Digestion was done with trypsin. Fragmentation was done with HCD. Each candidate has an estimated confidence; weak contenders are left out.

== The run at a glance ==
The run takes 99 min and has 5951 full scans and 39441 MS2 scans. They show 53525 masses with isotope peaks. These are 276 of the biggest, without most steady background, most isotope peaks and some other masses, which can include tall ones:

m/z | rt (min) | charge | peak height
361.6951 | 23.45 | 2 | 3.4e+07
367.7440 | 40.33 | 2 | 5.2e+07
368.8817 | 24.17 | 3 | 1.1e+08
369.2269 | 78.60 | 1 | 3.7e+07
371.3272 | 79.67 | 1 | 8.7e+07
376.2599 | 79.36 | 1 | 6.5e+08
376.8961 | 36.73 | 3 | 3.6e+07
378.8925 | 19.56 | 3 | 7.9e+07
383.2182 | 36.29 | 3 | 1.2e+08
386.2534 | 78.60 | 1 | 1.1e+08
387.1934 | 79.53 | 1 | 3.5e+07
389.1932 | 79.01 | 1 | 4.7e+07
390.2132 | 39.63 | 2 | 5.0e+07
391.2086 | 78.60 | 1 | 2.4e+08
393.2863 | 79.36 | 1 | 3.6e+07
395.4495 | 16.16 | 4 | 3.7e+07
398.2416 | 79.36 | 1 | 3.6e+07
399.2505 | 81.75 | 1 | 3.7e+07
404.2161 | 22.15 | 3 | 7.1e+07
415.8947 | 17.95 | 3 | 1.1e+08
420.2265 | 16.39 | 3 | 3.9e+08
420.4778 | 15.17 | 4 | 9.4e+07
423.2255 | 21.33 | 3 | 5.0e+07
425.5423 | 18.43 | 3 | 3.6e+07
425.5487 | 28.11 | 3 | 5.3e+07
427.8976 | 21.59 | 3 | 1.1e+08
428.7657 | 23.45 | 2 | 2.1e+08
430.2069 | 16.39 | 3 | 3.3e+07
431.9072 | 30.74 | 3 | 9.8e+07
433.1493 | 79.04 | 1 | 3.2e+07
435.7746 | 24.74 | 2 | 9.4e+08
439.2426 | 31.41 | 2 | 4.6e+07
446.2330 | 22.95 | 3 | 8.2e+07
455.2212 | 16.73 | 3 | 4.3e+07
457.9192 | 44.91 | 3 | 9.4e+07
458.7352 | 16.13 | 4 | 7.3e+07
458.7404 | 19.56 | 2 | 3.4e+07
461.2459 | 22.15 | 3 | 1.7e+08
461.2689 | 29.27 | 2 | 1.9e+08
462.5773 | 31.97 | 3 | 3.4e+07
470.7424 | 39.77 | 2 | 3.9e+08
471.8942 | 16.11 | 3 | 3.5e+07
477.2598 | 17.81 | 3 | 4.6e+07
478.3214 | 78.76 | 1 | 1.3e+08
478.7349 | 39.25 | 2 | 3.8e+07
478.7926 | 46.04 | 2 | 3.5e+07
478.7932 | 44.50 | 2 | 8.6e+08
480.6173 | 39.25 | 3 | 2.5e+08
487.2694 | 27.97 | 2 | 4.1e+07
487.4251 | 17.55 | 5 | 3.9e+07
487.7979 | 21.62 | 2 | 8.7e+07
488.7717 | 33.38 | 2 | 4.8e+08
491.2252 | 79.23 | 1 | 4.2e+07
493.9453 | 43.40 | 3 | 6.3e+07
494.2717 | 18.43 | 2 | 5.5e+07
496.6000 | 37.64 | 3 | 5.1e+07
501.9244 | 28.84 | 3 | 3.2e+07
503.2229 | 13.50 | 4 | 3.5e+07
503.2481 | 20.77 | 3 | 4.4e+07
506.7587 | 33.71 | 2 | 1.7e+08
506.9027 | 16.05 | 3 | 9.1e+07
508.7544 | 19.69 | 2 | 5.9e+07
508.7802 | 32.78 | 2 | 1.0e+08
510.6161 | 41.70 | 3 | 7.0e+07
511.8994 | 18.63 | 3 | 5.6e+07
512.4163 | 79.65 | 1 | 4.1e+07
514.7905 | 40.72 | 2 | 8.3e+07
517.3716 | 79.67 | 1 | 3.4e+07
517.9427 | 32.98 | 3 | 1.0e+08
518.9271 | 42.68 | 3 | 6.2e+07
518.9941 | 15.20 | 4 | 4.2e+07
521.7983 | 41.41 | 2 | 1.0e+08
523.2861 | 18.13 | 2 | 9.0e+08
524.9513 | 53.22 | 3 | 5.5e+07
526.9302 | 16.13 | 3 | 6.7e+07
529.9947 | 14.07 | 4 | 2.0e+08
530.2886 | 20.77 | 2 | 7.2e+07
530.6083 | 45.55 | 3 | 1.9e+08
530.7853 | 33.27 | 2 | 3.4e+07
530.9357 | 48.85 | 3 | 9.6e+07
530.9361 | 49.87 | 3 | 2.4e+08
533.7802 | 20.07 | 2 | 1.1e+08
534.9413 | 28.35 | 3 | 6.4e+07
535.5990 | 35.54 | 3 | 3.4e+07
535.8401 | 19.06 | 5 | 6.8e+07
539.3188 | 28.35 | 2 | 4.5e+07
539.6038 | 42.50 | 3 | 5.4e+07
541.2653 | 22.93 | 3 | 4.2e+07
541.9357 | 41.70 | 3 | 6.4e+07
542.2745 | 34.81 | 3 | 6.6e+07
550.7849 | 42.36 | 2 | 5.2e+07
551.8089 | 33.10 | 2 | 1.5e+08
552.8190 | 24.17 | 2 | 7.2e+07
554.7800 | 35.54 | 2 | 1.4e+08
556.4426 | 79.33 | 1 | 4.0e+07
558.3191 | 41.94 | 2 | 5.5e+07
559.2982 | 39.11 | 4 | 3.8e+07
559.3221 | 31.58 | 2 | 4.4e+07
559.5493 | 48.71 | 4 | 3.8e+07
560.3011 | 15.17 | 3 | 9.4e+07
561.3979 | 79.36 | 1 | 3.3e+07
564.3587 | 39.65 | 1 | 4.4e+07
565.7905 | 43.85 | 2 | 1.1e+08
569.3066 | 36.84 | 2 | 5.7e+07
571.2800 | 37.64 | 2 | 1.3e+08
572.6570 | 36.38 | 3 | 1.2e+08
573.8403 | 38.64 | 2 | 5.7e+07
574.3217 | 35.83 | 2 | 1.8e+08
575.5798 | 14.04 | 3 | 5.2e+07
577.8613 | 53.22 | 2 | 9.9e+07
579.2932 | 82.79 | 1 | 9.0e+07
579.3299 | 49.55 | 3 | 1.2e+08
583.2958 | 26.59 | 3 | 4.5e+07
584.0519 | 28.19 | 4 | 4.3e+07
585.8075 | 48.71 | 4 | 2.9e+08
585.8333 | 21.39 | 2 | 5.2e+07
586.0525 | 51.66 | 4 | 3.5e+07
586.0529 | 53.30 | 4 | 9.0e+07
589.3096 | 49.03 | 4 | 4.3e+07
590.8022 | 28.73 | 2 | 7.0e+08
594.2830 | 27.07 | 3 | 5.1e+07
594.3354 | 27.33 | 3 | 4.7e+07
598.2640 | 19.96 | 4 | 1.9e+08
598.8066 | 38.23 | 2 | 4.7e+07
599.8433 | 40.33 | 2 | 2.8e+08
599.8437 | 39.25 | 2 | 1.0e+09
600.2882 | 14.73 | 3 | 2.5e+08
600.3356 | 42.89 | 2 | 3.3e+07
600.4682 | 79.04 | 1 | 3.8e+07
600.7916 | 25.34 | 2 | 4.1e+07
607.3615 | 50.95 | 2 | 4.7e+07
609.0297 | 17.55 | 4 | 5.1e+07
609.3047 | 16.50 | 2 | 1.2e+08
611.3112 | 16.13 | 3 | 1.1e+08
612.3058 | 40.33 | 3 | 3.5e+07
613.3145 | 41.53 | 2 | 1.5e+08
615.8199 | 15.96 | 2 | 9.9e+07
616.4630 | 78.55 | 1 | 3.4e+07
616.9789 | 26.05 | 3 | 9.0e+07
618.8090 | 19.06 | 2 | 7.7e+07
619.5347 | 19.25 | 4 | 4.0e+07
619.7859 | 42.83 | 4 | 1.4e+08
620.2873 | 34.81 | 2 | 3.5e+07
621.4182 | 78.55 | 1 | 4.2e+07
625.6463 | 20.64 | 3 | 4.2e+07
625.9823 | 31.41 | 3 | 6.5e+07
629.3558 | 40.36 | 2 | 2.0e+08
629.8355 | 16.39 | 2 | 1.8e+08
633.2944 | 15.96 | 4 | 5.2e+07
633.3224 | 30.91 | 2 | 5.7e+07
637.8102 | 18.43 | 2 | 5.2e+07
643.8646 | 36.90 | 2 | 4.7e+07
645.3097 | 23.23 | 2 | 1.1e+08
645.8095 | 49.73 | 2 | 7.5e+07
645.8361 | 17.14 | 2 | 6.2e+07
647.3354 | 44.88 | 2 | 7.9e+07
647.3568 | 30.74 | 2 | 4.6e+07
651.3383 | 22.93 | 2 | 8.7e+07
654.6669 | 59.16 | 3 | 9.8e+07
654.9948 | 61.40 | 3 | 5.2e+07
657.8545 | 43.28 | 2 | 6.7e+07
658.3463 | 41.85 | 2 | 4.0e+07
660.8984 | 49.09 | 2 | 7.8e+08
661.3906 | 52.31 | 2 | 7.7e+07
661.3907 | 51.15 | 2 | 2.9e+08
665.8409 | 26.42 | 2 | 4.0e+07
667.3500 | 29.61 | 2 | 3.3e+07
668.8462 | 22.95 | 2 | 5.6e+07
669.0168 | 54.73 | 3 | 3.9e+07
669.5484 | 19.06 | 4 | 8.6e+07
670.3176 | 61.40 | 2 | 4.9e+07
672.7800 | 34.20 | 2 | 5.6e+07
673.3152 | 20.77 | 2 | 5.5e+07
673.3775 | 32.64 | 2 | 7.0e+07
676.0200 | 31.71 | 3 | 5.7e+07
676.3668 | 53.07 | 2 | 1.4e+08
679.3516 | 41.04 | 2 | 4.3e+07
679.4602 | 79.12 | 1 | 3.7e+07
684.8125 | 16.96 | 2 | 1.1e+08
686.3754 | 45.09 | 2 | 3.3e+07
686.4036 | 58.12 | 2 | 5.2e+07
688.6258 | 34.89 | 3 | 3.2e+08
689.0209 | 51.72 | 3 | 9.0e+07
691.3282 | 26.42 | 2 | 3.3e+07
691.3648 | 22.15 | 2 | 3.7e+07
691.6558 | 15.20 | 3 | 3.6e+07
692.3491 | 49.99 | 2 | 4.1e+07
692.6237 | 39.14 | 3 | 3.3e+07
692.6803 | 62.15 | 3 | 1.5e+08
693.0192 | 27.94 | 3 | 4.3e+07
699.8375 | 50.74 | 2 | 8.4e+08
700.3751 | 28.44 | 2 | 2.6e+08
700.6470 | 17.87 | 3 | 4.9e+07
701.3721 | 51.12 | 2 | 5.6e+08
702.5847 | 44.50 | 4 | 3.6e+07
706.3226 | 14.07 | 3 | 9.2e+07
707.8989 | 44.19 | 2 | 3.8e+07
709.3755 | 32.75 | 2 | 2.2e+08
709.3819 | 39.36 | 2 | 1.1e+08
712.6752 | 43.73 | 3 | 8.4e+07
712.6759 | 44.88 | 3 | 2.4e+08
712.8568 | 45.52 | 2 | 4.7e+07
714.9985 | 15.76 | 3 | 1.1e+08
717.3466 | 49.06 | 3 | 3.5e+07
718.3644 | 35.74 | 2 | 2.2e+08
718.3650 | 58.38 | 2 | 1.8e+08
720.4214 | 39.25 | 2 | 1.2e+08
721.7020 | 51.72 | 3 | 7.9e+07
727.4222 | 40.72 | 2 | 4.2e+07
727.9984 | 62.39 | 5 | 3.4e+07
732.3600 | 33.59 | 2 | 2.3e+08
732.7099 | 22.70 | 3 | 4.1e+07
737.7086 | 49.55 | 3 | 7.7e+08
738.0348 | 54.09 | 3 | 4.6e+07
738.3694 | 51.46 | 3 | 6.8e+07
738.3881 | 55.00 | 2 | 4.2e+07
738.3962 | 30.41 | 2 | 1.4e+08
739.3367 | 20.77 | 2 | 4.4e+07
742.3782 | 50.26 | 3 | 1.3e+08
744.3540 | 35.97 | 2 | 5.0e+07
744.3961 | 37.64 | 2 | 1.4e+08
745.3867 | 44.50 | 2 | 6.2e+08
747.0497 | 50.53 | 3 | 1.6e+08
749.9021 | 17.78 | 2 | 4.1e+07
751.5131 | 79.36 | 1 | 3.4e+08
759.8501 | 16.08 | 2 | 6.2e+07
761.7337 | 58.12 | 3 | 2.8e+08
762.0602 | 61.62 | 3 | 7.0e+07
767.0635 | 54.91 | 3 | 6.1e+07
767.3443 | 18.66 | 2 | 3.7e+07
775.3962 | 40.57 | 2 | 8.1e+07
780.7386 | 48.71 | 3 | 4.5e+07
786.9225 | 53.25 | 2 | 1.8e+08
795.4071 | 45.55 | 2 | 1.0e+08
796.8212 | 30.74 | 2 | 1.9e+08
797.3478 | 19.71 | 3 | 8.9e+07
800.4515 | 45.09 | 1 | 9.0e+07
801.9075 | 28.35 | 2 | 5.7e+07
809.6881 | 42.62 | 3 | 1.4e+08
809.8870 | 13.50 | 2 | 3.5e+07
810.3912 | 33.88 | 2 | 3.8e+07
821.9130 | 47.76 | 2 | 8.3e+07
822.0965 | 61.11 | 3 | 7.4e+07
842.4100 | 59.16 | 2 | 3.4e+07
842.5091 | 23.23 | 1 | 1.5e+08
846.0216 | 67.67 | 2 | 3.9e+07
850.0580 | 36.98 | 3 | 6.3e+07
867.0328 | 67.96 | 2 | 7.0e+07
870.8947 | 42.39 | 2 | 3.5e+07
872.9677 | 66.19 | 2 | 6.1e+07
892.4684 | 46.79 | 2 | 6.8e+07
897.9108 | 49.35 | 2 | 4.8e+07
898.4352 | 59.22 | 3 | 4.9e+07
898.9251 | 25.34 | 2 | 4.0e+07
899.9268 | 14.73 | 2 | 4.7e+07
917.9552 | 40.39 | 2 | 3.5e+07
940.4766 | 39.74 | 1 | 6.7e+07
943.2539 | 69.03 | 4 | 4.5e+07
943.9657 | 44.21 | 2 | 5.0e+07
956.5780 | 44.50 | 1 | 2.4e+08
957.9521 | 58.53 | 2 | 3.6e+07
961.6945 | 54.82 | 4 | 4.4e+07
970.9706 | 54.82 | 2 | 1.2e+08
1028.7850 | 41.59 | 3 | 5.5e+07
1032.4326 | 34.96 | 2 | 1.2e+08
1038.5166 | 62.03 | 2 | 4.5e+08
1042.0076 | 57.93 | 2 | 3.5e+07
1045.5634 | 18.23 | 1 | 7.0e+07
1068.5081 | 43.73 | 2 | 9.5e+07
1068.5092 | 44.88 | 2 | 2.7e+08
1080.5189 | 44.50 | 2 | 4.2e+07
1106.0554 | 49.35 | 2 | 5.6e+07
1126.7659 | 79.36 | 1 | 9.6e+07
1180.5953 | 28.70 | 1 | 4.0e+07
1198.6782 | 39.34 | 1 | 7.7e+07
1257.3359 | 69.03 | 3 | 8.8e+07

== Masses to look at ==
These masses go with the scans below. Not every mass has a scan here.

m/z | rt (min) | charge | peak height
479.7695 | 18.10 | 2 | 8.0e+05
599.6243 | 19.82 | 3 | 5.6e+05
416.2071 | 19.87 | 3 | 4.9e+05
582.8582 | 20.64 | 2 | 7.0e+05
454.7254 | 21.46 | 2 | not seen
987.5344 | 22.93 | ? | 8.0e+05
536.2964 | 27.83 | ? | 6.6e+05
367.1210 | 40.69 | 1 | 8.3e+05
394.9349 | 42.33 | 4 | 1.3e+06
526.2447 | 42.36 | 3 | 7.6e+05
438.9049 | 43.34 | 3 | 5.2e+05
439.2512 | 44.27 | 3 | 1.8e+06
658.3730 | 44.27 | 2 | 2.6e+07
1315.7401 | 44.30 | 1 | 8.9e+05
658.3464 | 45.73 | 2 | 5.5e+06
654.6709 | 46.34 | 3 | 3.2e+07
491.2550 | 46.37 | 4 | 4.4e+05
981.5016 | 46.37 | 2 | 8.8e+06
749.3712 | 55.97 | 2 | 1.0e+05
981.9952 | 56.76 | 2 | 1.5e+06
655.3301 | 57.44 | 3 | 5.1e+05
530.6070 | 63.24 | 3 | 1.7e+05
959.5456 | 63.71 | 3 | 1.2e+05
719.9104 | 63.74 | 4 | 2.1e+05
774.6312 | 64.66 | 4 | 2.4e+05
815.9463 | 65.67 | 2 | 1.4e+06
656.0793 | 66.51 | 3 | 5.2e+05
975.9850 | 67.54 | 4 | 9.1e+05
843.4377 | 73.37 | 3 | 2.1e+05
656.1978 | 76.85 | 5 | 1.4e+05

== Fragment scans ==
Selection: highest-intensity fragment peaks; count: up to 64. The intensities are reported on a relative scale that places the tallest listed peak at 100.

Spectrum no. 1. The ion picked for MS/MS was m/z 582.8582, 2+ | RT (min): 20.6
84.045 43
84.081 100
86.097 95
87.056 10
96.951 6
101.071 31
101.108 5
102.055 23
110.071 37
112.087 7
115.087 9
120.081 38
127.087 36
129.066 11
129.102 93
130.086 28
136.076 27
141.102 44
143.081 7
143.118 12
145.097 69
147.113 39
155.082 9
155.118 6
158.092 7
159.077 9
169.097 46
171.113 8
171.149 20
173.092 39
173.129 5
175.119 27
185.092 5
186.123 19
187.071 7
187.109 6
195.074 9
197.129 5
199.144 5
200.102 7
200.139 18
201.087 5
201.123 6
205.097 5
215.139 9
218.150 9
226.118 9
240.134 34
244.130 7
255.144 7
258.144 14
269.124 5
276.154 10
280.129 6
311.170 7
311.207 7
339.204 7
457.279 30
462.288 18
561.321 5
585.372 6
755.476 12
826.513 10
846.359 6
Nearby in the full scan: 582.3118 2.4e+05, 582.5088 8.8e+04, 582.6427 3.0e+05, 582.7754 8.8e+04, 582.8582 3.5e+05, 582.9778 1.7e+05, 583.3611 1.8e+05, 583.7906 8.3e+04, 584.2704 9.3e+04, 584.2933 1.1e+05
Peptide: [Carbamyl]-VVPAAVKPAAAK
Estimated confidence: 0.40
Other possibilities: none
Fragment ions:
y1 +K 147.113
y2 +A 218.150
y5 +PAA 457.279
y6 +K 585.372
y8 +AV 755.476
y9 +A 826.513
y10(2+) +P 462.288
b1 +[Carbamyl]-V 143.081
b3 +VP 339.204
y1-18 129.102
y1-17 130.086
y2-18 200.139
y2-17 201.123
a1 115.087
a3 311.207
imm K-17 84.081
imm K 101.108

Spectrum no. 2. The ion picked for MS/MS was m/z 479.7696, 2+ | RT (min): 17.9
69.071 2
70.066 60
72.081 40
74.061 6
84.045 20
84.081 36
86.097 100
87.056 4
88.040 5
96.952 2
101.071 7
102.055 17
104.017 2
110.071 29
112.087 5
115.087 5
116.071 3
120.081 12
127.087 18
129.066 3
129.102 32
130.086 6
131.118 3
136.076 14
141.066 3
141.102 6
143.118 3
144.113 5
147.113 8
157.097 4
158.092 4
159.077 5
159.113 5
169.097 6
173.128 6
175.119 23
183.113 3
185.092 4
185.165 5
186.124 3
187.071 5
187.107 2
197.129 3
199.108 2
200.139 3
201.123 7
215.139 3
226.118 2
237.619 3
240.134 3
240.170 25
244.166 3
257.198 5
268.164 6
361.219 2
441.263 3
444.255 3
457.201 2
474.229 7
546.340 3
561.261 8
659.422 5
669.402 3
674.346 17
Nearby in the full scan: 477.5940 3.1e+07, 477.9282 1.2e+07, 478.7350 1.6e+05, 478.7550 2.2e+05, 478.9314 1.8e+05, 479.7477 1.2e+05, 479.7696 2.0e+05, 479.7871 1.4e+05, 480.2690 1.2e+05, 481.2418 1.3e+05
Peptide: K[Carbamyl]ILSPSDR
Estimated confidence: 0.40
Other possibilities: none
Fragment ions:
y1 +R 175.119
y4 +PSD 474.229
y4(2+) 237.619
y5 +S 561.261
y6 +L 674.346
y1-17 158.092
y4-17 457.201
b2-17 268.164
a1 144.113
a2 257.198
imm P 70.066
imm L/I 86.097
imm D 88.040
imm R-17 112.087

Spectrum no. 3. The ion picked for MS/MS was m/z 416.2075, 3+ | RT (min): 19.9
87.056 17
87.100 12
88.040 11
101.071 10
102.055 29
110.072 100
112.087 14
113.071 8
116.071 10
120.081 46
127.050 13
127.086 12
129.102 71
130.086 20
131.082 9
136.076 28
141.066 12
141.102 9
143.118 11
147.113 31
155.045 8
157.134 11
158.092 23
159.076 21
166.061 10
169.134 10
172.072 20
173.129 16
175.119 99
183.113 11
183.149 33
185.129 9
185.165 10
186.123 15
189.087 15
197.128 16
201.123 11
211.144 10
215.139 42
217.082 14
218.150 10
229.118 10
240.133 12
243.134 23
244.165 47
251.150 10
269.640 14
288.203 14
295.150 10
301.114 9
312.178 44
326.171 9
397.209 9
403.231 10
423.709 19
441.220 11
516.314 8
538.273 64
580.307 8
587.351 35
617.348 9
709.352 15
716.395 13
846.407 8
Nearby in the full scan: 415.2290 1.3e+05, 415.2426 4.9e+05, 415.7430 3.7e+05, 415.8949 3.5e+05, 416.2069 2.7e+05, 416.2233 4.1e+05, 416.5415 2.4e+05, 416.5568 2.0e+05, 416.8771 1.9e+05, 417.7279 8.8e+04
Peptide: ASELHEEIYR
Estimated confidence: 0.98
Other possibilities: none
Fragment ions:
y1 +R 175.119
y4 +EIY 580.307
y5 +E 709.352
y6 +H 846.407
y6(2+) 423.709
b2 +AS 159.076
y1-17 158.092
b2-18 141.066
a2 131.082
imm E 102.055
imm H 110.072
imm R-17 112.087
imm Y 136.076

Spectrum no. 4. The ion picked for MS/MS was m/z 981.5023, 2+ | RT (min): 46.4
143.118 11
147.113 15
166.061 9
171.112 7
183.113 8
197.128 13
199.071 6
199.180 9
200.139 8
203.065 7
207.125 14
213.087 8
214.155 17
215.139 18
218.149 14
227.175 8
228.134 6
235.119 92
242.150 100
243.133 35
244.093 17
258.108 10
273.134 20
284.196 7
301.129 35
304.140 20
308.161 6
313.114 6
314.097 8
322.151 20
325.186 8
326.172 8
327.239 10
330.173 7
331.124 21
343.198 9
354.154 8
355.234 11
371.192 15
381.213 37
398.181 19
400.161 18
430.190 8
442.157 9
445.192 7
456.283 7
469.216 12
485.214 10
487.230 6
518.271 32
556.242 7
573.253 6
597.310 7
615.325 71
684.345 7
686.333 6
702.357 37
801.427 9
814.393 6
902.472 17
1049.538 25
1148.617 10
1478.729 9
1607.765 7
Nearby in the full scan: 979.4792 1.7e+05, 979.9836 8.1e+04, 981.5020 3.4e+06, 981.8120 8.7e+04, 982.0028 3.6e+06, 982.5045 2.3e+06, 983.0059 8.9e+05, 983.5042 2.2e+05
Peptide: AGILESDQVFTVSPHYAK
Estimated confidence: 0.99
Other possibilities: none
Fragment ions:
y1 +K 147.113
y2 +A 218.149
y3 +Y 381.213
y4 +H 518.271
y5 +P 615.325
y6 +S 702.357
y7 +V 801.427
y8 +T 902.472
y9 +F 1049.538
y10 +V 1148.617
y13 +SDQ 1478.729
y14 +E 1607.765
b3 +AGI 242.150
b4 +L 355.234
b7 +ESD 686.333
b8 +Q 814.393
y2-18 200.139
y6-18 684.345
a3 214.155
a4 327.239
int. GI-28 143.118
int. GI 171.112
int. IL-28 199.180
int. SD 203.065
int. PH-28 207.125
int. LE-28 215.139
int. IL 227.175
int. QV 228.134
int. PH 235.119
int. LE 243.133
int. DQ 244.093
int. HY-28 273.134
int. GIL 284.196
int. HY 301.129
int. SPH-18 304.140
int. SDQ-18 313.114
int. SPH 322.151
int. SDQ 331.124
int. PHY 398.181
int. SDQV 430.190
int. LESD 445.192
int. PHYA 469.216
int. SPHY 485.214

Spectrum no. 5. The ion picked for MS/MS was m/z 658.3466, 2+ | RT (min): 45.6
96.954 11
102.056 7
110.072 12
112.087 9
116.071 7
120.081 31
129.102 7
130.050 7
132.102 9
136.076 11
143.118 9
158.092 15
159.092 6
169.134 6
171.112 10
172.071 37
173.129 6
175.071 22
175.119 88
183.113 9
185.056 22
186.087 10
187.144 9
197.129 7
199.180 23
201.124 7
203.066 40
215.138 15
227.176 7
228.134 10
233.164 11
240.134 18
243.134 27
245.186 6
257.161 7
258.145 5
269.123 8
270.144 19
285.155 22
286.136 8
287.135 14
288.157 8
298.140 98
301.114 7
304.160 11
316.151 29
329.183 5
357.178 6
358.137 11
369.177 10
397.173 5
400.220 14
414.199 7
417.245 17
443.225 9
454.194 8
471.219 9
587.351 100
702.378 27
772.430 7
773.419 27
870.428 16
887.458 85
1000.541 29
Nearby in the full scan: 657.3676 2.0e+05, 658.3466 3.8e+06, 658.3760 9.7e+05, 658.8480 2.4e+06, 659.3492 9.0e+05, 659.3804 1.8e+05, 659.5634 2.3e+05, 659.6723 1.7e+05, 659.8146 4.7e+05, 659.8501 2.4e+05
Peptide: DSLINAN[Deamidated]GLIER
Estimated confidence: 0.50
Other possibilities: DSLINAN[Deamidated]GIIER (0.50)
Leucine and isoleucine cannot be told apart here.
Fragment ions for the first candidate:
y1 +R 175.119
y2 +E 304.160
y3 +I 417.245
y5 +GL 587.351
y6 +N[Deamidated] 702.378
y7 +A 773.419
y8 +N 887.458
y9 +I 1000.541
b2 +DS 203.066
b3 +L 316.151
y1-17 158.092
y2-17 287.135
y3-17 400.220
y8-17 870.428
b2-18 185.056
b3-18 298.140
a2 175.071
a3 288.157
int. GL-28 143.118
int. GL 171.112
int. SL-28 173.129
int. SL-18 183.113
int. NA 186.087
int. LI-28 199.180
int. SL 201.124
int. IE-28 215.138
int. LI 227.176
int. IN 228.134
int. IE 243.134
int. NAN[Deamidated] 301.114
int. AN[Deamidated]GL 357.178
int. NAN[Deamidated]G 358.137
int. INAN[Deamidated] 414.199
imm E 102.056
imm R-17 112.087

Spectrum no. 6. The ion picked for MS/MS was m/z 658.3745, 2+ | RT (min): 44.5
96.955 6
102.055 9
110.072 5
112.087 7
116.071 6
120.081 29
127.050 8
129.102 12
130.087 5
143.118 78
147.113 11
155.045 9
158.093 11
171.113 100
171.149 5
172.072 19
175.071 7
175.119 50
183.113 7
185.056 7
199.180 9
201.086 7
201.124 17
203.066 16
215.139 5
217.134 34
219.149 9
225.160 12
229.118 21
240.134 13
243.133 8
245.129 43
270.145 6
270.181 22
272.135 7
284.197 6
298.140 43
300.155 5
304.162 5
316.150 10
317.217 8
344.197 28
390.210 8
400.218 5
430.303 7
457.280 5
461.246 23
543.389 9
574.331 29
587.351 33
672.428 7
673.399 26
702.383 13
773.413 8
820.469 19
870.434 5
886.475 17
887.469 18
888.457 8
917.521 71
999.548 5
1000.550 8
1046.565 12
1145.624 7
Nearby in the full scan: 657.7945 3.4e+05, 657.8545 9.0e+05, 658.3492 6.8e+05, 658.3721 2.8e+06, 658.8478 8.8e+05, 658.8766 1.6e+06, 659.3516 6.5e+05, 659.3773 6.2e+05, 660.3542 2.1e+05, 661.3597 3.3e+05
Peptide: AVVEPFVIATNR
Estimated confidence: 0.99
Other possibilities: none
Fragment ions:
y1 +R 175.119
y3 +TN 390.210
y4 +A 461.246
y5 +I 574.331
y6 +V 673.399
y7 +F 820.469
y8 +P 917.521
y9 +E 1046.565
y10 +V 1145.624
b2 +AV 171.113
b3 +V 270.181
y1-17 158.093
y2-17 272.135
a2 143.118
int. VE-28 201.124
int. PF-28 217.134
int. VE 229.118
int. PF 245.129
int. VIA 284.197
int. PFV 344.197
int. IATN 400.218
int. PFVI 457.280
imm E 102.055
imm R-17 112.087
imm F 120.081

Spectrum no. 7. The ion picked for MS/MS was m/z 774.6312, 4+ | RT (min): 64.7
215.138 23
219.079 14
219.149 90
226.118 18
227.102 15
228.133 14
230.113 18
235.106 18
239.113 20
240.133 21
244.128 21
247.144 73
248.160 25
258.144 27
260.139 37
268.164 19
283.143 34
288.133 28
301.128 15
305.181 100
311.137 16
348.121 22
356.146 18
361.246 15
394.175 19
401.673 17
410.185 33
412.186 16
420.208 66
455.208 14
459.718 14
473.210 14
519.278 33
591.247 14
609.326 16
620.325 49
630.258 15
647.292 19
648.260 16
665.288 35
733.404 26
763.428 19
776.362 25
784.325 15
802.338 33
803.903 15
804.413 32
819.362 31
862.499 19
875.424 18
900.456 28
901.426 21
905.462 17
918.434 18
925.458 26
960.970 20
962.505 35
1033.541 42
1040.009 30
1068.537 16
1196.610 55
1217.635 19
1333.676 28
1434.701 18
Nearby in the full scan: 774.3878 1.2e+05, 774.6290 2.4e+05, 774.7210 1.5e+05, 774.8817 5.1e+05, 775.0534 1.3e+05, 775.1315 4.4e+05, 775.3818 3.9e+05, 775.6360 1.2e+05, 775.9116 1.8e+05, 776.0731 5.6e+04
Peptide: no confident match

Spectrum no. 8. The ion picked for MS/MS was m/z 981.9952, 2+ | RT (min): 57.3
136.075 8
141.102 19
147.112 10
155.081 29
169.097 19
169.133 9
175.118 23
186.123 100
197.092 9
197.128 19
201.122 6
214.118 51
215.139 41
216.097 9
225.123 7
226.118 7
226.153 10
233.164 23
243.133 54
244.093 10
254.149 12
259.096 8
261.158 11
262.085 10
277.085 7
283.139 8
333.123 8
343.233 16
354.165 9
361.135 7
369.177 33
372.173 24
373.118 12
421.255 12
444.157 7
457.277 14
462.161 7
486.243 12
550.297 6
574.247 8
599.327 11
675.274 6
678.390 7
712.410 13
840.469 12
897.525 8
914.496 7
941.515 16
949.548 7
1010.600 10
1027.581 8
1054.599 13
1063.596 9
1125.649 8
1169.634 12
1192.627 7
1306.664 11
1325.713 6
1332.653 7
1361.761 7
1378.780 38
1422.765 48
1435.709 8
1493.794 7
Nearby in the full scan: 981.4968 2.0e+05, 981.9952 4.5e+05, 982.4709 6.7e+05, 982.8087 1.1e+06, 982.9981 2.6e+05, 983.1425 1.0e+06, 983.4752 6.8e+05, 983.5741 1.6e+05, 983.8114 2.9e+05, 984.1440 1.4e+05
Peptide: LEERENENSAIKEFVR
Estimated confidence: 0.99
Other possibilities: none
Fragment ions:
y1 +R 175.118
y3 +FV 421.255
y4 +E 550.297
y5 +K 678.390
y8 +SAI 949.548
y9 +N 1063.596
y10 +E 1192.627
y11 +N 1306.664
y12 +E 1435.709
b2 +LE 243.133
b3 +E 372.173
b2-18 225.123
b3-18 354.165
a2 215.139

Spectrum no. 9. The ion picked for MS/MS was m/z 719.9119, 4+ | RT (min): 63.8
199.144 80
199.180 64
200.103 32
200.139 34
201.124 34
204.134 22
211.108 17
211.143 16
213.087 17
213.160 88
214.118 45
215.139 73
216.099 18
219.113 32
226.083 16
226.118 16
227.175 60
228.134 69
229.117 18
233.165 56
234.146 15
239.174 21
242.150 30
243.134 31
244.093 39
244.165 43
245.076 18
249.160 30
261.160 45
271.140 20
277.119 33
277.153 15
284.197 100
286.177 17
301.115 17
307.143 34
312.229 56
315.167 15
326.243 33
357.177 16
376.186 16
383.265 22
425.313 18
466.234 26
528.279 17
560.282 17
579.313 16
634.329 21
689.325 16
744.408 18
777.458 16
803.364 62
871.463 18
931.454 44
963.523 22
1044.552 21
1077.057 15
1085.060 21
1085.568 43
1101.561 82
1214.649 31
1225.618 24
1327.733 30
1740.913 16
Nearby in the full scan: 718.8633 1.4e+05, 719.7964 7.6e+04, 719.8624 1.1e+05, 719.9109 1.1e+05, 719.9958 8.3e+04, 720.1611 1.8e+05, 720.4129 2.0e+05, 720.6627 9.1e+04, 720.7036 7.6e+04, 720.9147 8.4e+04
Peptide: AIVVLLVNEGKGNLELLGLKNEQQER
Estimated confidence: 0.99
Other possibilities: none
Fragment ions:
y4 560.282
y5 +E 689.325
y6 +N 803.364
y7 +K 931.454
y7(2+) 466.234
y8 +L 1044.552
y9 +G 1101.561
y10 +L 1214.649
y11 +L 1327.733
y15 1740.913
y17(2+) +GK 963.523
y19(2+) +NE 1085.060
b3 +AIV 284.197
b4 +V 383.265
int. NEG 301.115
int. IVV 312.229
int. EGK 315.167
int. VLL 326.243
int. NLE 357.177
int. IVVL 425.313
y19(2+) isotope 1085.568

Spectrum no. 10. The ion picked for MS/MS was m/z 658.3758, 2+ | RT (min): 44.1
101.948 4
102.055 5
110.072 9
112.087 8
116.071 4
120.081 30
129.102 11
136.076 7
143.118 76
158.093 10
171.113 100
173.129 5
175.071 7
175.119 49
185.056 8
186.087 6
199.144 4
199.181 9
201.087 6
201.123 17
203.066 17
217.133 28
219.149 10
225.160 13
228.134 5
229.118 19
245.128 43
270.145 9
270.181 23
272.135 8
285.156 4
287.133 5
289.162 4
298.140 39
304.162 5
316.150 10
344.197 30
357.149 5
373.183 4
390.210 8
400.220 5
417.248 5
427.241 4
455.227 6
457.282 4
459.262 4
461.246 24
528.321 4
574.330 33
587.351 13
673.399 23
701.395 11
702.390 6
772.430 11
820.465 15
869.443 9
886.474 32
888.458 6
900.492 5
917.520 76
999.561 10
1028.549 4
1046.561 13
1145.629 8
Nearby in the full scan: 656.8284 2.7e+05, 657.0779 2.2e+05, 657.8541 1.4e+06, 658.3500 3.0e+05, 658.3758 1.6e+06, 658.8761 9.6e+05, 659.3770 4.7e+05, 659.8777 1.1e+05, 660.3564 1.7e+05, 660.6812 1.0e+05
Same precursor as scan 6 and at about the same time. Shared peaks include scan 6's y3, y4, y5, y6, y7, y8, y9 and y10.
Peptide: AVVEPFVIATNR
Estimated confidence: 0.90
Other possibilities: none
Fragment ions:
y1 +R 175.119
y2 +N 289.162
y3 +T 390.210
y4 +A 461.246
y5 +I 574.330
y6 +V 673.399
y7 +F 820.465
y8 +P 917.520
y8(2+) 459.262
y9 +E 1046.561
y10 +V 1145.629
b2 +AV 171.113
b3 +V 270.181
y1-17 158.093
y2-17 272.135
y3-17 373.183
y8-17 900.492
y9-18 1028.549
a2 143.118
int. VV 199.144
int. VE-28 201.123
int. PF-28 217.133
int. VE 229.118
int. PF 245.128
int. ATN 287.133
int. PFV 344.197
int. IATN 400.220
int. PFVI 457.282
int. PFVIA 528.321
imm E 102.055
imm R-17 112.087
imm F 120.081

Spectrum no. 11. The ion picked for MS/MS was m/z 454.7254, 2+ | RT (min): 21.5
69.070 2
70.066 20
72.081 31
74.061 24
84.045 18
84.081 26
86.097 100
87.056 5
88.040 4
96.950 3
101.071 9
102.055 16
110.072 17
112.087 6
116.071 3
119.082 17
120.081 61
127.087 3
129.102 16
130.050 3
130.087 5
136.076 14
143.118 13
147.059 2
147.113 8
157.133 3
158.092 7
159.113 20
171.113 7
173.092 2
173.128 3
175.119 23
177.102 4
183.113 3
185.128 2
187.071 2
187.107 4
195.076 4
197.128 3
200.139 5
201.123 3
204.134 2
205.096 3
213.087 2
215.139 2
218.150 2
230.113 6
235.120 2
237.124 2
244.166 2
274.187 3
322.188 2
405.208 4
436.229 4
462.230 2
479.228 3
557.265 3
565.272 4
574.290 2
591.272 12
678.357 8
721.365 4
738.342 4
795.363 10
Peptide: LGFGETER
Estimated confidence: 0.99
Other possibilities: none
Fragment ions:
y1 +R 175.119
y3 +TE 405.208
y5 +GE 591.272
y6 +F 738.342
y7 +G 795.363
b2 +LG 171.113
y1-17 158.092
a2 143.118
imm T 74.061
imm E-18 84.045
imm L/I 86.097
imm E 102.055
imm R-17 112.087
imm F 120.081

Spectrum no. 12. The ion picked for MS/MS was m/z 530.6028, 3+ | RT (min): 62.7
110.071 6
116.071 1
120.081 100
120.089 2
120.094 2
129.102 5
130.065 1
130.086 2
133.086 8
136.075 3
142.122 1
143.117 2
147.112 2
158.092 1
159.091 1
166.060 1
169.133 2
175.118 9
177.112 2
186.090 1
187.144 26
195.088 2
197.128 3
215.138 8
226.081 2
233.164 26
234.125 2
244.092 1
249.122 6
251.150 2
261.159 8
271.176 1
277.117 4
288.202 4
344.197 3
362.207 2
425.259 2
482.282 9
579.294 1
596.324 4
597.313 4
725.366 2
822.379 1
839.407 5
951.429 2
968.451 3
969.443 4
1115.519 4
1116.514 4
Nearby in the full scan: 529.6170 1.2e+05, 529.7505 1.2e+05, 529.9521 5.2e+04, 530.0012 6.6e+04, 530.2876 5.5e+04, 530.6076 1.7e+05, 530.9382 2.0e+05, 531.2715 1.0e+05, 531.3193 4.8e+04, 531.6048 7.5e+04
Peptide: unassigned
A peptide near this m/z would explain some peaks: FLTLFENENGHIR, charge 3, m/z 530.61; its peaks: y1 175.118, b2 261.159, y2 288.202, b3 362.207, y3 425.259, y4 482.282, y5 596.324, y6 725.366, y7 839.407, y8 968.451, y9 1115.519

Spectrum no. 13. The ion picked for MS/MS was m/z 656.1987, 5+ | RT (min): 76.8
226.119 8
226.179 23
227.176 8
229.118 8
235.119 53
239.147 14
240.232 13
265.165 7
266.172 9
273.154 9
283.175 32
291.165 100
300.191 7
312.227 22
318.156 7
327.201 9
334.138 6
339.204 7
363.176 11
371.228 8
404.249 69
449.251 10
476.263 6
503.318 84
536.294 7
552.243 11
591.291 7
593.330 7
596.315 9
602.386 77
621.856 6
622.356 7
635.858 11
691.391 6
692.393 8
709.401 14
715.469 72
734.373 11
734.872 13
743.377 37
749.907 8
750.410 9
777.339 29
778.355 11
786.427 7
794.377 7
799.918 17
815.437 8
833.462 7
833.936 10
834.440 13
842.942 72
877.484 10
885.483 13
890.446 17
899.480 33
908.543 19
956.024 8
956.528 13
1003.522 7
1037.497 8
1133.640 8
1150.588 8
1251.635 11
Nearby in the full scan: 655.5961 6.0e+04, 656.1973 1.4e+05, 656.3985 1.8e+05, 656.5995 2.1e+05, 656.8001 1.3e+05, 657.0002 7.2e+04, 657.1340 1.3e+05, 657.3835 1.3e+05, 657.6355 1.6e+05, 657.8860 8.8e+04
Peptide: unidentified
A peptide near this m/z would explain some peaks: AKPHTIFLPQHIDADLILVVLSGK, charge 4, m/z 657.13; its peaks: y3 291.165, y4 404.249, y5 503.318, y6 602.386, y7 715.469, b10 1133.640

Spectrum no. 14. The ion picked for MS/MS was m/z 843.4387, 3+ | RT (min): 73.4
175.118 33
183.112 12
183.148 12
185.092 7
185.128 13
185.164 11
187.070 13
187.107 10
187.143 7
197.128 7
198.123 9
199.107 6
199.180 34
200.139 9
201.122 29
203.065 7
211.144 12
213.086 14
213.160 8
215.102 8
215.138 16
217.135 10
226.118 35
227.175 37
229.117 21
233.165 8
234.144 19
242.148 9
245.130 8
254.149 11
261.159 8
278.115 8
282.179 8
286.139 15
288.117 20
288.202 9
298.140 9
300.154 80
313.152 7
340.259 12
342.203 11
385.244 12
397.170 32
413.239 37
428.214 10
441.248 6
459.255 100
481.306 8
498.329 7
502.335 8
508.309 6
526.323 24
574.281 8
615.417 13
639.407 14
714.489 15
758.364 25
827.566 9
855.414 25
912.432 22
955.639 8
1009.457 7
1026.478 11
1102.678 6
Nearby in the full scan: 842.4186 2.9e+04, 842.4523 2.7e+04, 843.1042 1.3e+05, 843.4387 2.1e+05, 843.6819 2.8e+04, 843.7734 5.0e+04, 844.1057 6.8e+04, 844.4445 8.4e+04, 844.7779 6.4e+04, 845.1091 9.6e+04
Peptide: ADLLILLSDVDGLYNGPPSDPQSK via the M+1 peak
Estimated confidence: 0.99
Other possibilities: none
Fragment ions:
y2 +SK 234.144
y4 +PQ 459.255
y5 +D 574.281
y7 +PS 758.364
y8 +P 855.414
y8(2+) 428.214
y9 +G 912.432
y10 +N 1026.478
b2 +AD 187.070
b3 +L 300.154
b4 +L 413.239
b5 +I 526.323
b6 +L 639.407
y4-18 441.248
y10-17 1009.457
b5-18 508.309
a4 385.244
a5 498.329
int. DGL 286.139
int. PQS 313.152
int. LLI 340.259
int. DLL 342.203
int. PPSD 397.170

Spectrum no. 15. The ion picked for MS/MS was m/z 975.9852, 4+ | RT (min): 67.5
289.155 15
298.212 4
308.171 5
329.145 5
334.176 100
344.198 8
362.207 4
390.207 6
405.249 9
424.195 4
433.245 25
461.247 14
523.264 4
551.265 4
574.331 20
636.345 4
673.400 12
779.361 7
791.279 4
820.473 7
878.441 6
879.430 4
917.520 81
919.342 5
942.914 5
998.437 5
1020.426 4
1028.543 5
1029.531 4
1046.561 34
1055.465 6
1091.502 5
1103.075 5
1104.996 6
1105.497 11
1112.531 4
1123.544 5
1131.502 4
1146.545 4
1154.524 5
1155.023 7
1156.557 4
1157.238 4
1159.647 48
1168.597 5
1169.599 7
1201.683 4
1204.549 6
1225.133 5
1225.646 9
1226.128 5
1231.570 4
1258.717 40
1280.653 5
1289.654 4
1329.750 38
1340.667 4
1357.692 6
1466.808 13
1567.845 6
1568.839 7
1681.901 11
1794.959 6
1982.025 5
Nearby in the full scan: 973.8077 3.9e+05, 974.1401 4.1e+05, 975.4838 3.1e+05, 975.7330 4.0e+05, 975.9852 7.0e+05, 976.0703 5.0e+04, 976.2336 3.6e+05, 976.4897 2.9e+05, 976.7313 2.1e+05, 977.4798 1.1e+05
Peptide: AYVVVNDSC[Carbamidomethyl]YHQLM[Oxidation]SHWLNTHAVIEPFVIATNR
Estimated confidence: 0.85
Other possibilities: none
Fragment ions:
y3 +TNR 390.207
y4 +A 461.247
y5 +I 574.331
y6 +V 673.400
y7 +F 820.473
y8 +P 917.520
y9 +E 1046.561
y10 +I 1159.647
y11 +V 1258.717
y12 +A 1329.750
y13 +H 1466.808
y14 +T 1567.845
y15 +N 1681.901
y19(2+) 1103.075
b3 +AYV 334.176
b4 +V 433.245
y9-18 1028.543
y9-17 1029.531
a4 405.249
int. VVV 298.212
int. HAV 308.171
int. VND 329.145
int. PFV 344.198
int. YVV 362.207
int. NTHA 424.195
y14 isotope 1568.839

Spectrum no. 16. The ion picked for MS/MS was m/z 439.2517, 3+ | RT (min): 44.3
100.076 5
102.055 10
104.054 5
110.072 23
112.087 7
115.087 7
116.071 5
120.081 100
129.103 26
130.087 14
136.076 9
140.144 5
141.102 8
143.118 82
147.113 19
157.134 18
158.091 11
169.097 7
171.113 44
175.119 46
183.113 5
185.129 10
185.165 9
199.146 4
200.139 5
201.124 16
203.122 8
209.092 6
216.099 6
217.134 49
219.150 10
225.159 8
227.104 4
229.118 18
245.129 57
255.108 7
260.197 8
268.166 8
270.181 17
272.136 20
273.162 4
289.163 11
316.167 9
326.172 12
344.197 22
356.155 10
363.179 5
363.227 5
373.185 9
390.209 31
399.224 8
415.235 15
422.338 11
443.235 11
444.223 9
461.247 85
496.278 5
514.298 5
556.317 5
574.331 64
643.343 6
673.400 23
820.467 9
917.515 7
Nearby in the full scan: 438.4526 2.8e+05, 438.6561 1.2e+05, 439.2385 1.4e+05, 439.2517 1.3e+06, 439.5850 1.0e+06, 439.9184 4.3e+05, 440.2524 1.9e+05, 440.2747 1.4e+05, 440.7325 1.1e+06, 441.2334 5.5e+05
The same neutral mass as scan 6, in a different charge state and at about the same time. Shared peaks include that scan's b3, y1, y3, y4, y5, y6, y7 and y8.
Peptide: AVVEPFVIATNR
Estimated confidence: 0.99
Other possibilities: none
Fragment ions:
y1 +R 175.119
y2 +N 289.163
y3 +T 390.209
y4 +A 461.247
y5 +I 574.331
y6 +V 673.400
y7 +F 820.467
y8 +P 917.515
b2 +AV 171.113
b3 +V 270.181
b4 +E 399.224
b5 +P 496.278
b6 +F 643.343
y1-17 158.091
y2-17 272.136
y3-17 373.185
y4-18 443.235
y4-17 444.223
y5-18 556.317
a2 143.118
int. IA-28 157.134
int. IA 185.129
int. VV 199.146
int. VE-28 201.124
int. EP-18 209.092
int. TN 216.099
int. PF-28 217.134
int. EP 227.104
int. VE 229.118
int. PF 245.129
int. VEP 326.172
int. PFV 344.197
imm E 102.055
imm R-17 112.087
imm F 120.081

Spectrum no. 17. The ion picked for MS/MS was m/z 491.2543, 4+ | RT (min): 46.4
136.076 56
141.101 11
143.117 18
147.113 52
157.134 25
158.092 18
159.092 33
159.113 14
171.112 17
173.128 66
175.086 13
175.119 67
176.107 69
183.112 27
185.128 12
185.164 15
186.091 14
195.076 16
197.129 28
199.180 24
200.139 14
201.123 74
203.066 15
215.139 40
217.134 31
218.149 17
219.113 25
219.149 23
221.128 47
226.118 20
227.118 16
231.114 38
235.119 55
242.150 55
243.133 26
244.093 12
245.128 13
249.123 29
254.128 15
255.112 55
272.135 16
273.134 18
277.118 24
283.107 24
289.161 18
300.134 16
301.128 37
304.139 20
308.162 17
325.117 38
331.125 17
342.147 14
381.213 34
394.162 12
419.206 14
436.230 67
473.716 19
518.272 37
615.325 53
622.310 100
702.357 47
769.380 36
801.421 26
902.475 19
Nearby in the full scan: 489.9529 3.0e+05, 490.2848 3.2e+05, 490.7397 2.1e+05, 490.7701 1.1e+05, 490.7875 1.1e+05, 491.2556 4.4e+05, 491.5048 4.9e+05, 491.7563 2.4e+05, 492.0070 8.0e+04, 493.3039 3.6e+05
Same neutral mass as scan 4, in a different charge state and at about the same time. Recurring here: that scan's y1, y2, y3, y4, y5, y6, y7 and y8.
Peptide: AGILESDQVFTVSPHYAK
Estimated confidence: 0.99
Other possibilities: none
Fragment ions:
y1 +K 147.113
y2 +A 218.149
y3 +Y 381.213
y4 +H 518.272
y5 +P 615.325
y5(2+) 308.162
y6 +S 702.357
y7 +V 801.421
y8 +T 902.475
b3 +AGI 242.150
y2-18 200.139
y2-17 201.123
int. SDQ 331.125
imm Y 136.076

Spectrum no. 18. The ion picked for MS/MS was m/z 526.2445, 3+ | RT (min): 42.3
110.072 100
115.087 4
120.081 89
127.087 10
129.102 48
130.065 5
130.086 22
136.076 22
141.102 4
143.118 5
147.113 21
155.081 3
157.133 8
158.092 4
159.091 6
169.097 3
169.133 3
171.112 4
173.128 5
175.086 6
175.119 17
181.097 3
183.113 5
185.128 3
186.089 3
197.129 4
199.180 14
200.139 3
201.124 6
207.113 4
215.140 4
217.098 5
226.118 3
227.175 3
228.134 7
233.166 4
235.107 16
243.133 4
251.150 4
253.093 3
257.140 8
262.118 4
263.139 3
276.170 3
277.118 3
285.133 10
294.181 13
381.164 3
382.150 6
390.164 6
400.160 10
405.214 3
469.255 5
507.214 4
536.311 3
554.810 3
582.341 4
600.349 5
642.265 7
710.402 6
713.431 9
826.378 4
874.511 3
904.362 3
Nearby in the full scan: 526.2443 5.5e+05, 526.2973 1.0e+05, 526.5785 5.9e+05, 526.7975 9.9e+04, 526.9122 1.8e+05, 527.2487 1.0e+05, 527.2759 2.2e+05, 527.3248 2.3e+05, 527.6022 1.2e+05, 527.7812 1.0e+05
Peptide: DFHFNAGDHLEFK
Estimated confidence: 0.90
Other possibilities: none
Fragment ions:
y1 +K 147.113
y2 +F 294.181
y4 +LE 536.311
b3 +DFH 400.160
b8 904.362
b11(2+) +HLE 642.265
y1-18 129.102
y1-17 130.086
y2-18 276.170
y3-18 405.214
b3-18 382.150
a2 235.107
int. LE-28 215.140
int. LE 243.133
int. HL 251.150
int. DH 253.093
int. FH-28 257.140
int. FN 262.118
int. EF 277.118
int. FH 285.133
imm H 110.072
imm F 120.081

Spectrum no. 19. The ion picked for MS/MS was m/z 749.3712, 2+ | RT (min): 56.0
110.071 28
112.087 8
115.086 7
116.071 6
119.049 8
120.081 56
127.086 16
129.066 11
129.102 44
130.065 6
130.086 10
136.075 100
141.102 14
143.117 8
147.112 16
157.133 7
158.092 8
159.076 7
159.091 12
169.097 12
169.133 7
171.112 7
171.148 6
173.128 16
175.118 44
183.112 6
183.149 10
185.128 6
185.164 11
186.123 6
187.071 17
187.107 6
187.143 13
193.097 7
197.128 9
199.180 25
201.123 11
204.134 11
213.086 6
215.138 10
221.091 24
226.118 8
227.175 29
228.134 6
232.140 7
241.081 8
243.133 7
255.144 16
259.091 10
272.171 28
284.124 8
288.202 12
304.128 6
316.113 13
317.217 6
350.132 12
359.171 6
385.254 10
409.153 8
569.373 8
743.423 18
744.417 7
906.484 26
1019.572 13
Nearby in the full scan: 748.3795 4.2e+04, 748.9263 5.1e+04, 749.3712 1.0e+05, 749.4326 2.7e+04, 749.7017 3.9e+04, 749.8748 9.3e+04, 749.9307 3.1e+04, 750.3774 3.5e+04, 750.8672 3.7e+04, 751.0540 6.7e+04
Peptide: YGEEIYC[Propionamide]AIIPR
Estimated confidence: 0.75
Other possibilities: none
Fragment ions:
y1 +R 175.118
y2 +P 272.171
y3 +I 385.254
y5 +AI 569.373
y6 +C[Propionamide] 743.423
y7 +Y 906.484
y8 +I 1019.572
b2 +YG 221.091
b3 +E 350.132
y1-17 158.092
y2-17 255.144
a2 193.097
int. GEE 316.113
int. C[Propionamide]AI 359.171
int. YC[Propionamide]A 409.153
imm R-17 112.087
imm Y 136.075

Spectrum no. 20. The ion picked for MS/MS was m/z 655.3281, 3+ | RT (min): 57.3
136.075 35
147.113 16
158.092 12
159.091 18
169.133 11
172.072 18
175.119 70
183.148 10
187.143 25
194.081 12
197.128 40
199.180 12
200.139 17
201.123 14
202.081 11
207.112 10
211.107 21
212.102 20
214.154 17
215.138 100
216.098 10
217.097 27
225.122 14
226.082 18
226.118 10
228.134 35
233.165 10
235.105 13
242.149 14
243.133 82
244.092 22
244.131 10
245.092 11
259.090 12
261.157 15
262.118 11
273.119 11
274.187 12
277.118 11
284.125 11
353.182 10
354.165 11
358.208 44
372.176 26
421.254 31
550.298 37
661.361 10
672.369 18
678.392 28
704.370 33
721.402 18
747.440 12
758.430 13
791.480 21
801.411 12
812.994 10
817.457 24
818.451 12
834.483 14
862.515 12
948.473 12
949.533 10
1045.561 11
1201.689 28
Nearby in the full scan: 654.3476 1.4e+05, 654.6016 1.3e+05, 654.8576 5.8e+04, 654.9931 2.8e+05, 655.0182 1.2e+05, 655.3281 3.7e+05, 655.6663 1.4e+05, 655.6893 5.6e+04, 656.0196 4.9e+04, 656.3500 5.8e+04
Peptide: LEEREN[Deamidated]ENSAIKEFVR
Estimated confidence: 0.50
Other possibilities: LEERENEN[Deamidated]SAIKEFVR (0.40)
Fragment ions for the first candidate:
y1 +R 175.119
y2 +V 274.187
y3 +F 421.254
y4 +E 550.298
y5 +K 678.392
y6 +I 791.480
y7 +A 862.515
b2 +LE 243.133
b3 +E 372.176
y1-17 158.092
y5-17 661.361
b2-18 225.122
b3-18 354.165
a2 215.138
int. NSA 273.119

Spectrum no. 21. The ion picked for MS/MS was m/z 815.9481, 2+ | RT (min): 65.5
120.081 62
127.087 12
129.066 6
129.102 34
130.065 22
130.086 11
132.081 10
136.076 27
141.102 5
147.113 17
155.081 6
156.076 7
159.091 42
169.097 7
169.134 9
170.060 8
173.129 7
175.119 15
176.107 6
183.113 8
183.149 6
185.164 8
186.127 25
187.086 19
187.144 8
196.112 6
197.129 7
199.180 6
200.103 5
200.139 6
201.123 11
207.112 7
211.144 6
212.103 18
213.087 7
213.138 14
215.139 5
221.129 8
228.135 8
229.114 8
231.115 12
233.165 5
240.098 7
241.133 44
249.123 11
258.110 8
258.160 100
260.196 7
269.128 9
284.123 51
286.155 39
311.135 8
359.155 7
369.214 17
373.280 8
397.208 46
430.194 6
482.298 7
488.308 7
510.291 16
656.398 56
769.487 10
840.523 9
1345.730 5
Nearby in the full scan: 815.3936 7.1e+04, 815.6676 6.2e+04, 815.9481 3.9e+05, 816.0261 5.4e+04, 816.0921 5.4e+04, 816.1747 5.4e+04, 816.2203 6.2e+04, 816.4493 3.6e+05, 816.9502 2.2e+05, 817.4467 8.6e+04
Peptide: WVFTEQALPADLIK
Estimated confidence: 0.98
Other possibilities: none
Fragment ions:
y1 +K 147.113
y2 +I 260.196
y3 +L 373.280
y4 +D 488.308
y6 +PA 656.398
y7 +L 769.487
y8 +A 840.523
y12 1345.730
b2 +WV 286.155
y1-18 129.102
y1-17 130.086
a2 258.160
int. PAD 284.123
int. TEQ 359.155
int. LPAD 397.208
int. TEQA 430.194
int. PADLI 510.291
imm F 120.081
imm W 159.091

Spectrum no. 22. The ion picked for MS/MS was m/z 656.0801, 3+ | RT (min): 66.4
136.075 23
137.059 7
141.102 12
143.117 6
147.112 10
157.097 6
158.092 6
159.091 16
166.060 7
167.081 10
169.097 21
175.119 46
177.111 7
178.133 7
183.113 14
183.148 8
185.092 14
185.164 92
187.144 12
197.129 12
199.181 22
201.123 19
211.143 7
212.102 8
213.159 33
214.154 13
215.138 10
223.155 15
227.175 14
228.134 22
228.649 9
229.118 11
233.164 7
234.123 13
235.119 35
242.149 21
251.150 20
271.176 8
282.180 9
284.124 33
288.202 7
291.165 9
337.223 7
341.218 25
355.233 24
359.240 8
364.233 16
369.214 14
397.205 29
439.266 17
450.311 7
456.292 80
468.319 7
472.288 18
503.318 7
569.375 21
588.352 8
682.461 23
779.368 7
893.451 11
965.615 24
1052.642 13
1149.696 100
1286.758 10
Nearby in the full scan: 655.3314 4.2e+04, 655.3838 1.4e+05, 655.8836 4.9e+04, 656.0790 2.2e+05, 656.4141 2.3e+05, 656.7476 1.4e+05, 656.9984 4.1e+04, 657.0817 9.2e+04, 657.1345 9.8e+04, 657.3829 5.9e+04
Peptide: LVQLLLHPSPSVLIPALR
Estimated confidence: 0.50
Other possibilities: LVQLLIHPSPSVLIPALR (0.50)
Leucine and isoleucine cannot be told apart here.
Fragment ions for the first candidate:
y1 +R 175.119
y2 +L 288.202
y3 +A 359.240
y4 +P 456.292
y4(2+) 228.649
y5 +I 569.375
y6 +L 682.461
y9 +PSV 965.615
y10 +S 1052.642
y11 +P 1149.696
y12 +H 1286.758
b2 +LV 213.159
b3 +Q 341.218
y1-17 158.092
y2-17 271.176
y4-17 439.266
a2 185.164
int. PA-28 141.102
int. PS-28 157.097
int. PS-18 167.081
int. PA 169.097
int. IP-28 183.148
int. PS 185.092
int. LL-28 199.181
int. IP 211.143
int. QL-28 214.154
int. LH-28 223.155
int. LL 227.175
int. VQ 228.134
int. HP 235.119
int. QL 242.149
int. LH 251.150
int. IPA 282.180
int. QLL 355.233
int. LLH 364.233
int. QLLL 468.319

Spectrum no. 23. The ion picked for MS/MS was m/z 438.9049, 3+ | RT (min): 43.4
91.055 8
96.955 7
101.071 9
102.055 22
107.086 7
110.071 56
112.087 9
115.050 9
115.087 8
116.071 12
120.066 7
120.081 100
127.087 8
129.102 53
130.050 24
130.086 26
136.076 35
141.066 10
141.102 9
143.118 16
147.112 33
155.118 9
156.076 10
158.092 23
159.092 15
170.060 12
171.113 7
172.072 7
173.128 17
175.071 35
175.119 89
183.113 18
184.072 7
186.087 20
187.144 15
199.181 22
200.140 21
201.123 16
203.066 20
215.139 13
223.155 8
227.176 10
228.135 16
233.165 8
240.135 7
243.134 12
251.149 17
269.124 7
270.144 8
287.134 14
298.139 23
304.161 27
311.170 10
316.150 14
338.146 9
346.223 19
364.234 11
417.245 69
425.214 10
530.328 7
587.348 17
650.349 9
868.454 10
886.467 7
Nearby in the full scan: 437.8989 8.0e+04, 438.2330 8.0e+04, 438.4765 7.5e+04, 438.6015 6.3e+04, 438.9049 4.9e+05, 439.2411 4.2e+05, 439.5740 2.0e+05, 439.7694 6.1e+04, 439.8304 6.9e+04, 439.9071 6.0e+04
Peptide: DSLINANGLIER
Estimated confidence: 0.50
Other possibilities: DSLINANGIIER (0.50)
Leucine and isoleucine cannot be told apart here.
Fragment ions for the first candidate:
y1 +R 175.119
y2 +E 304.161
y3 +I 417.245
y4 +L 530.328
y5 +G 587.348
y8 +NAN 886.467
b2 +DS 203.066
b3 +L 316.150
y1-17 158.092
y2-17 287.134
y8-18 868.454
b3-18 298.139
a2 175.071
imm E 102.055
imm R-17 112.087

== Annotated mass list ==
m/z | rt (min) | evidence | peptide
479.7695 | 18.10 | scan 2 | K[Carbamyl]ILSPSDR (only a guess)
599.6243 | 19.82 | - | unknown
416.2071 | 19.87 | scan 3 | ASELHEEIYR
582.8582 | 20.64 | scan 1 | [Carbamyl]-VVPAAVKPAAAK (only a guess)
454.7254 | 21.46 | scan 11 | LGFGETER
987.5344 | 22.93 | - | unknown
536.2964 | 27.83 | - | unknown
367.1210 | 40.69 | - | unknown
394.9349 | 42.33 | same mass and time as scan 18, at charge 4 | DFHFNAGDHLEFK
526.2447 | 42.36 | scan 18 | DFHFNAGDHLEFK
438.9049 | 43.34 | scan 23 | DSLINANGLIER (I or L uncertain)
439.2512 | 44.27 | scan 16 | AVVEPFVIATNR
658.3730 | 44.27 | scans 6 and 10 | AVVEPFVIATNR
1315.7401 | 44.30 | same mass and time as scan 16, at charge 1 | AVVEPFVIATNR
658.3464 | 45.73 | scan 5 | DSLINAN[Deamidated]GLIER (I or L uncertain)
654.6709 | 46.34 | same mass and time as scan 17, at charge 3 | AGILESDQVFTVSPHYAK
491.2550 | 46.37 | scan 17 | AGILESDQVFTVSPHYAK
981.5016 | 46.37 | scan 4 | AGILESDQVFTVSPHYAK
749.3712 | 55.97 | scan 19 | YGEEIYC[Propionamide]AIIPR (uncertain)
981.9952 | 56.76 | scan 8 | LEERENENSAIKEFVR
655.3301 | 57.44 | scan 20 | LEEREN[Deamidated]ENSAIKEFVR (uncertain)
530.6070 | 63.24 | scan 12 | unknown
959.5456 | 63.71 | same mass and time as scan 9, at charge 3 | AIVVLLVNEGKGNLELLGLKNEQQER
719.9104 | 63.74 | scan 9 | AIVVLLVNEGKGNLELLGLKNEQQER
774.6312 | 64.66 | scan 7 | unknown
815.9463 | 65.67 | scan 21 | WVFTEQALPADLIK
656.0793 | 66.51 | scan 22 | LVQLLLHPSPSVLIPALR (I or L uncertain)
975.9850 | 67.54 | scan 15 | AYVVVNDSC[Carbamidomethyl]YHQLM[Oxidation]SHWLNTHAVIEPFVIATNR
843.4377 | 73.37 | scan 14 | ADLLILLSDVDGLYNGPPSDPQSK via the M+1 peak
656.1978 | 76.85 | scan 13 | unknown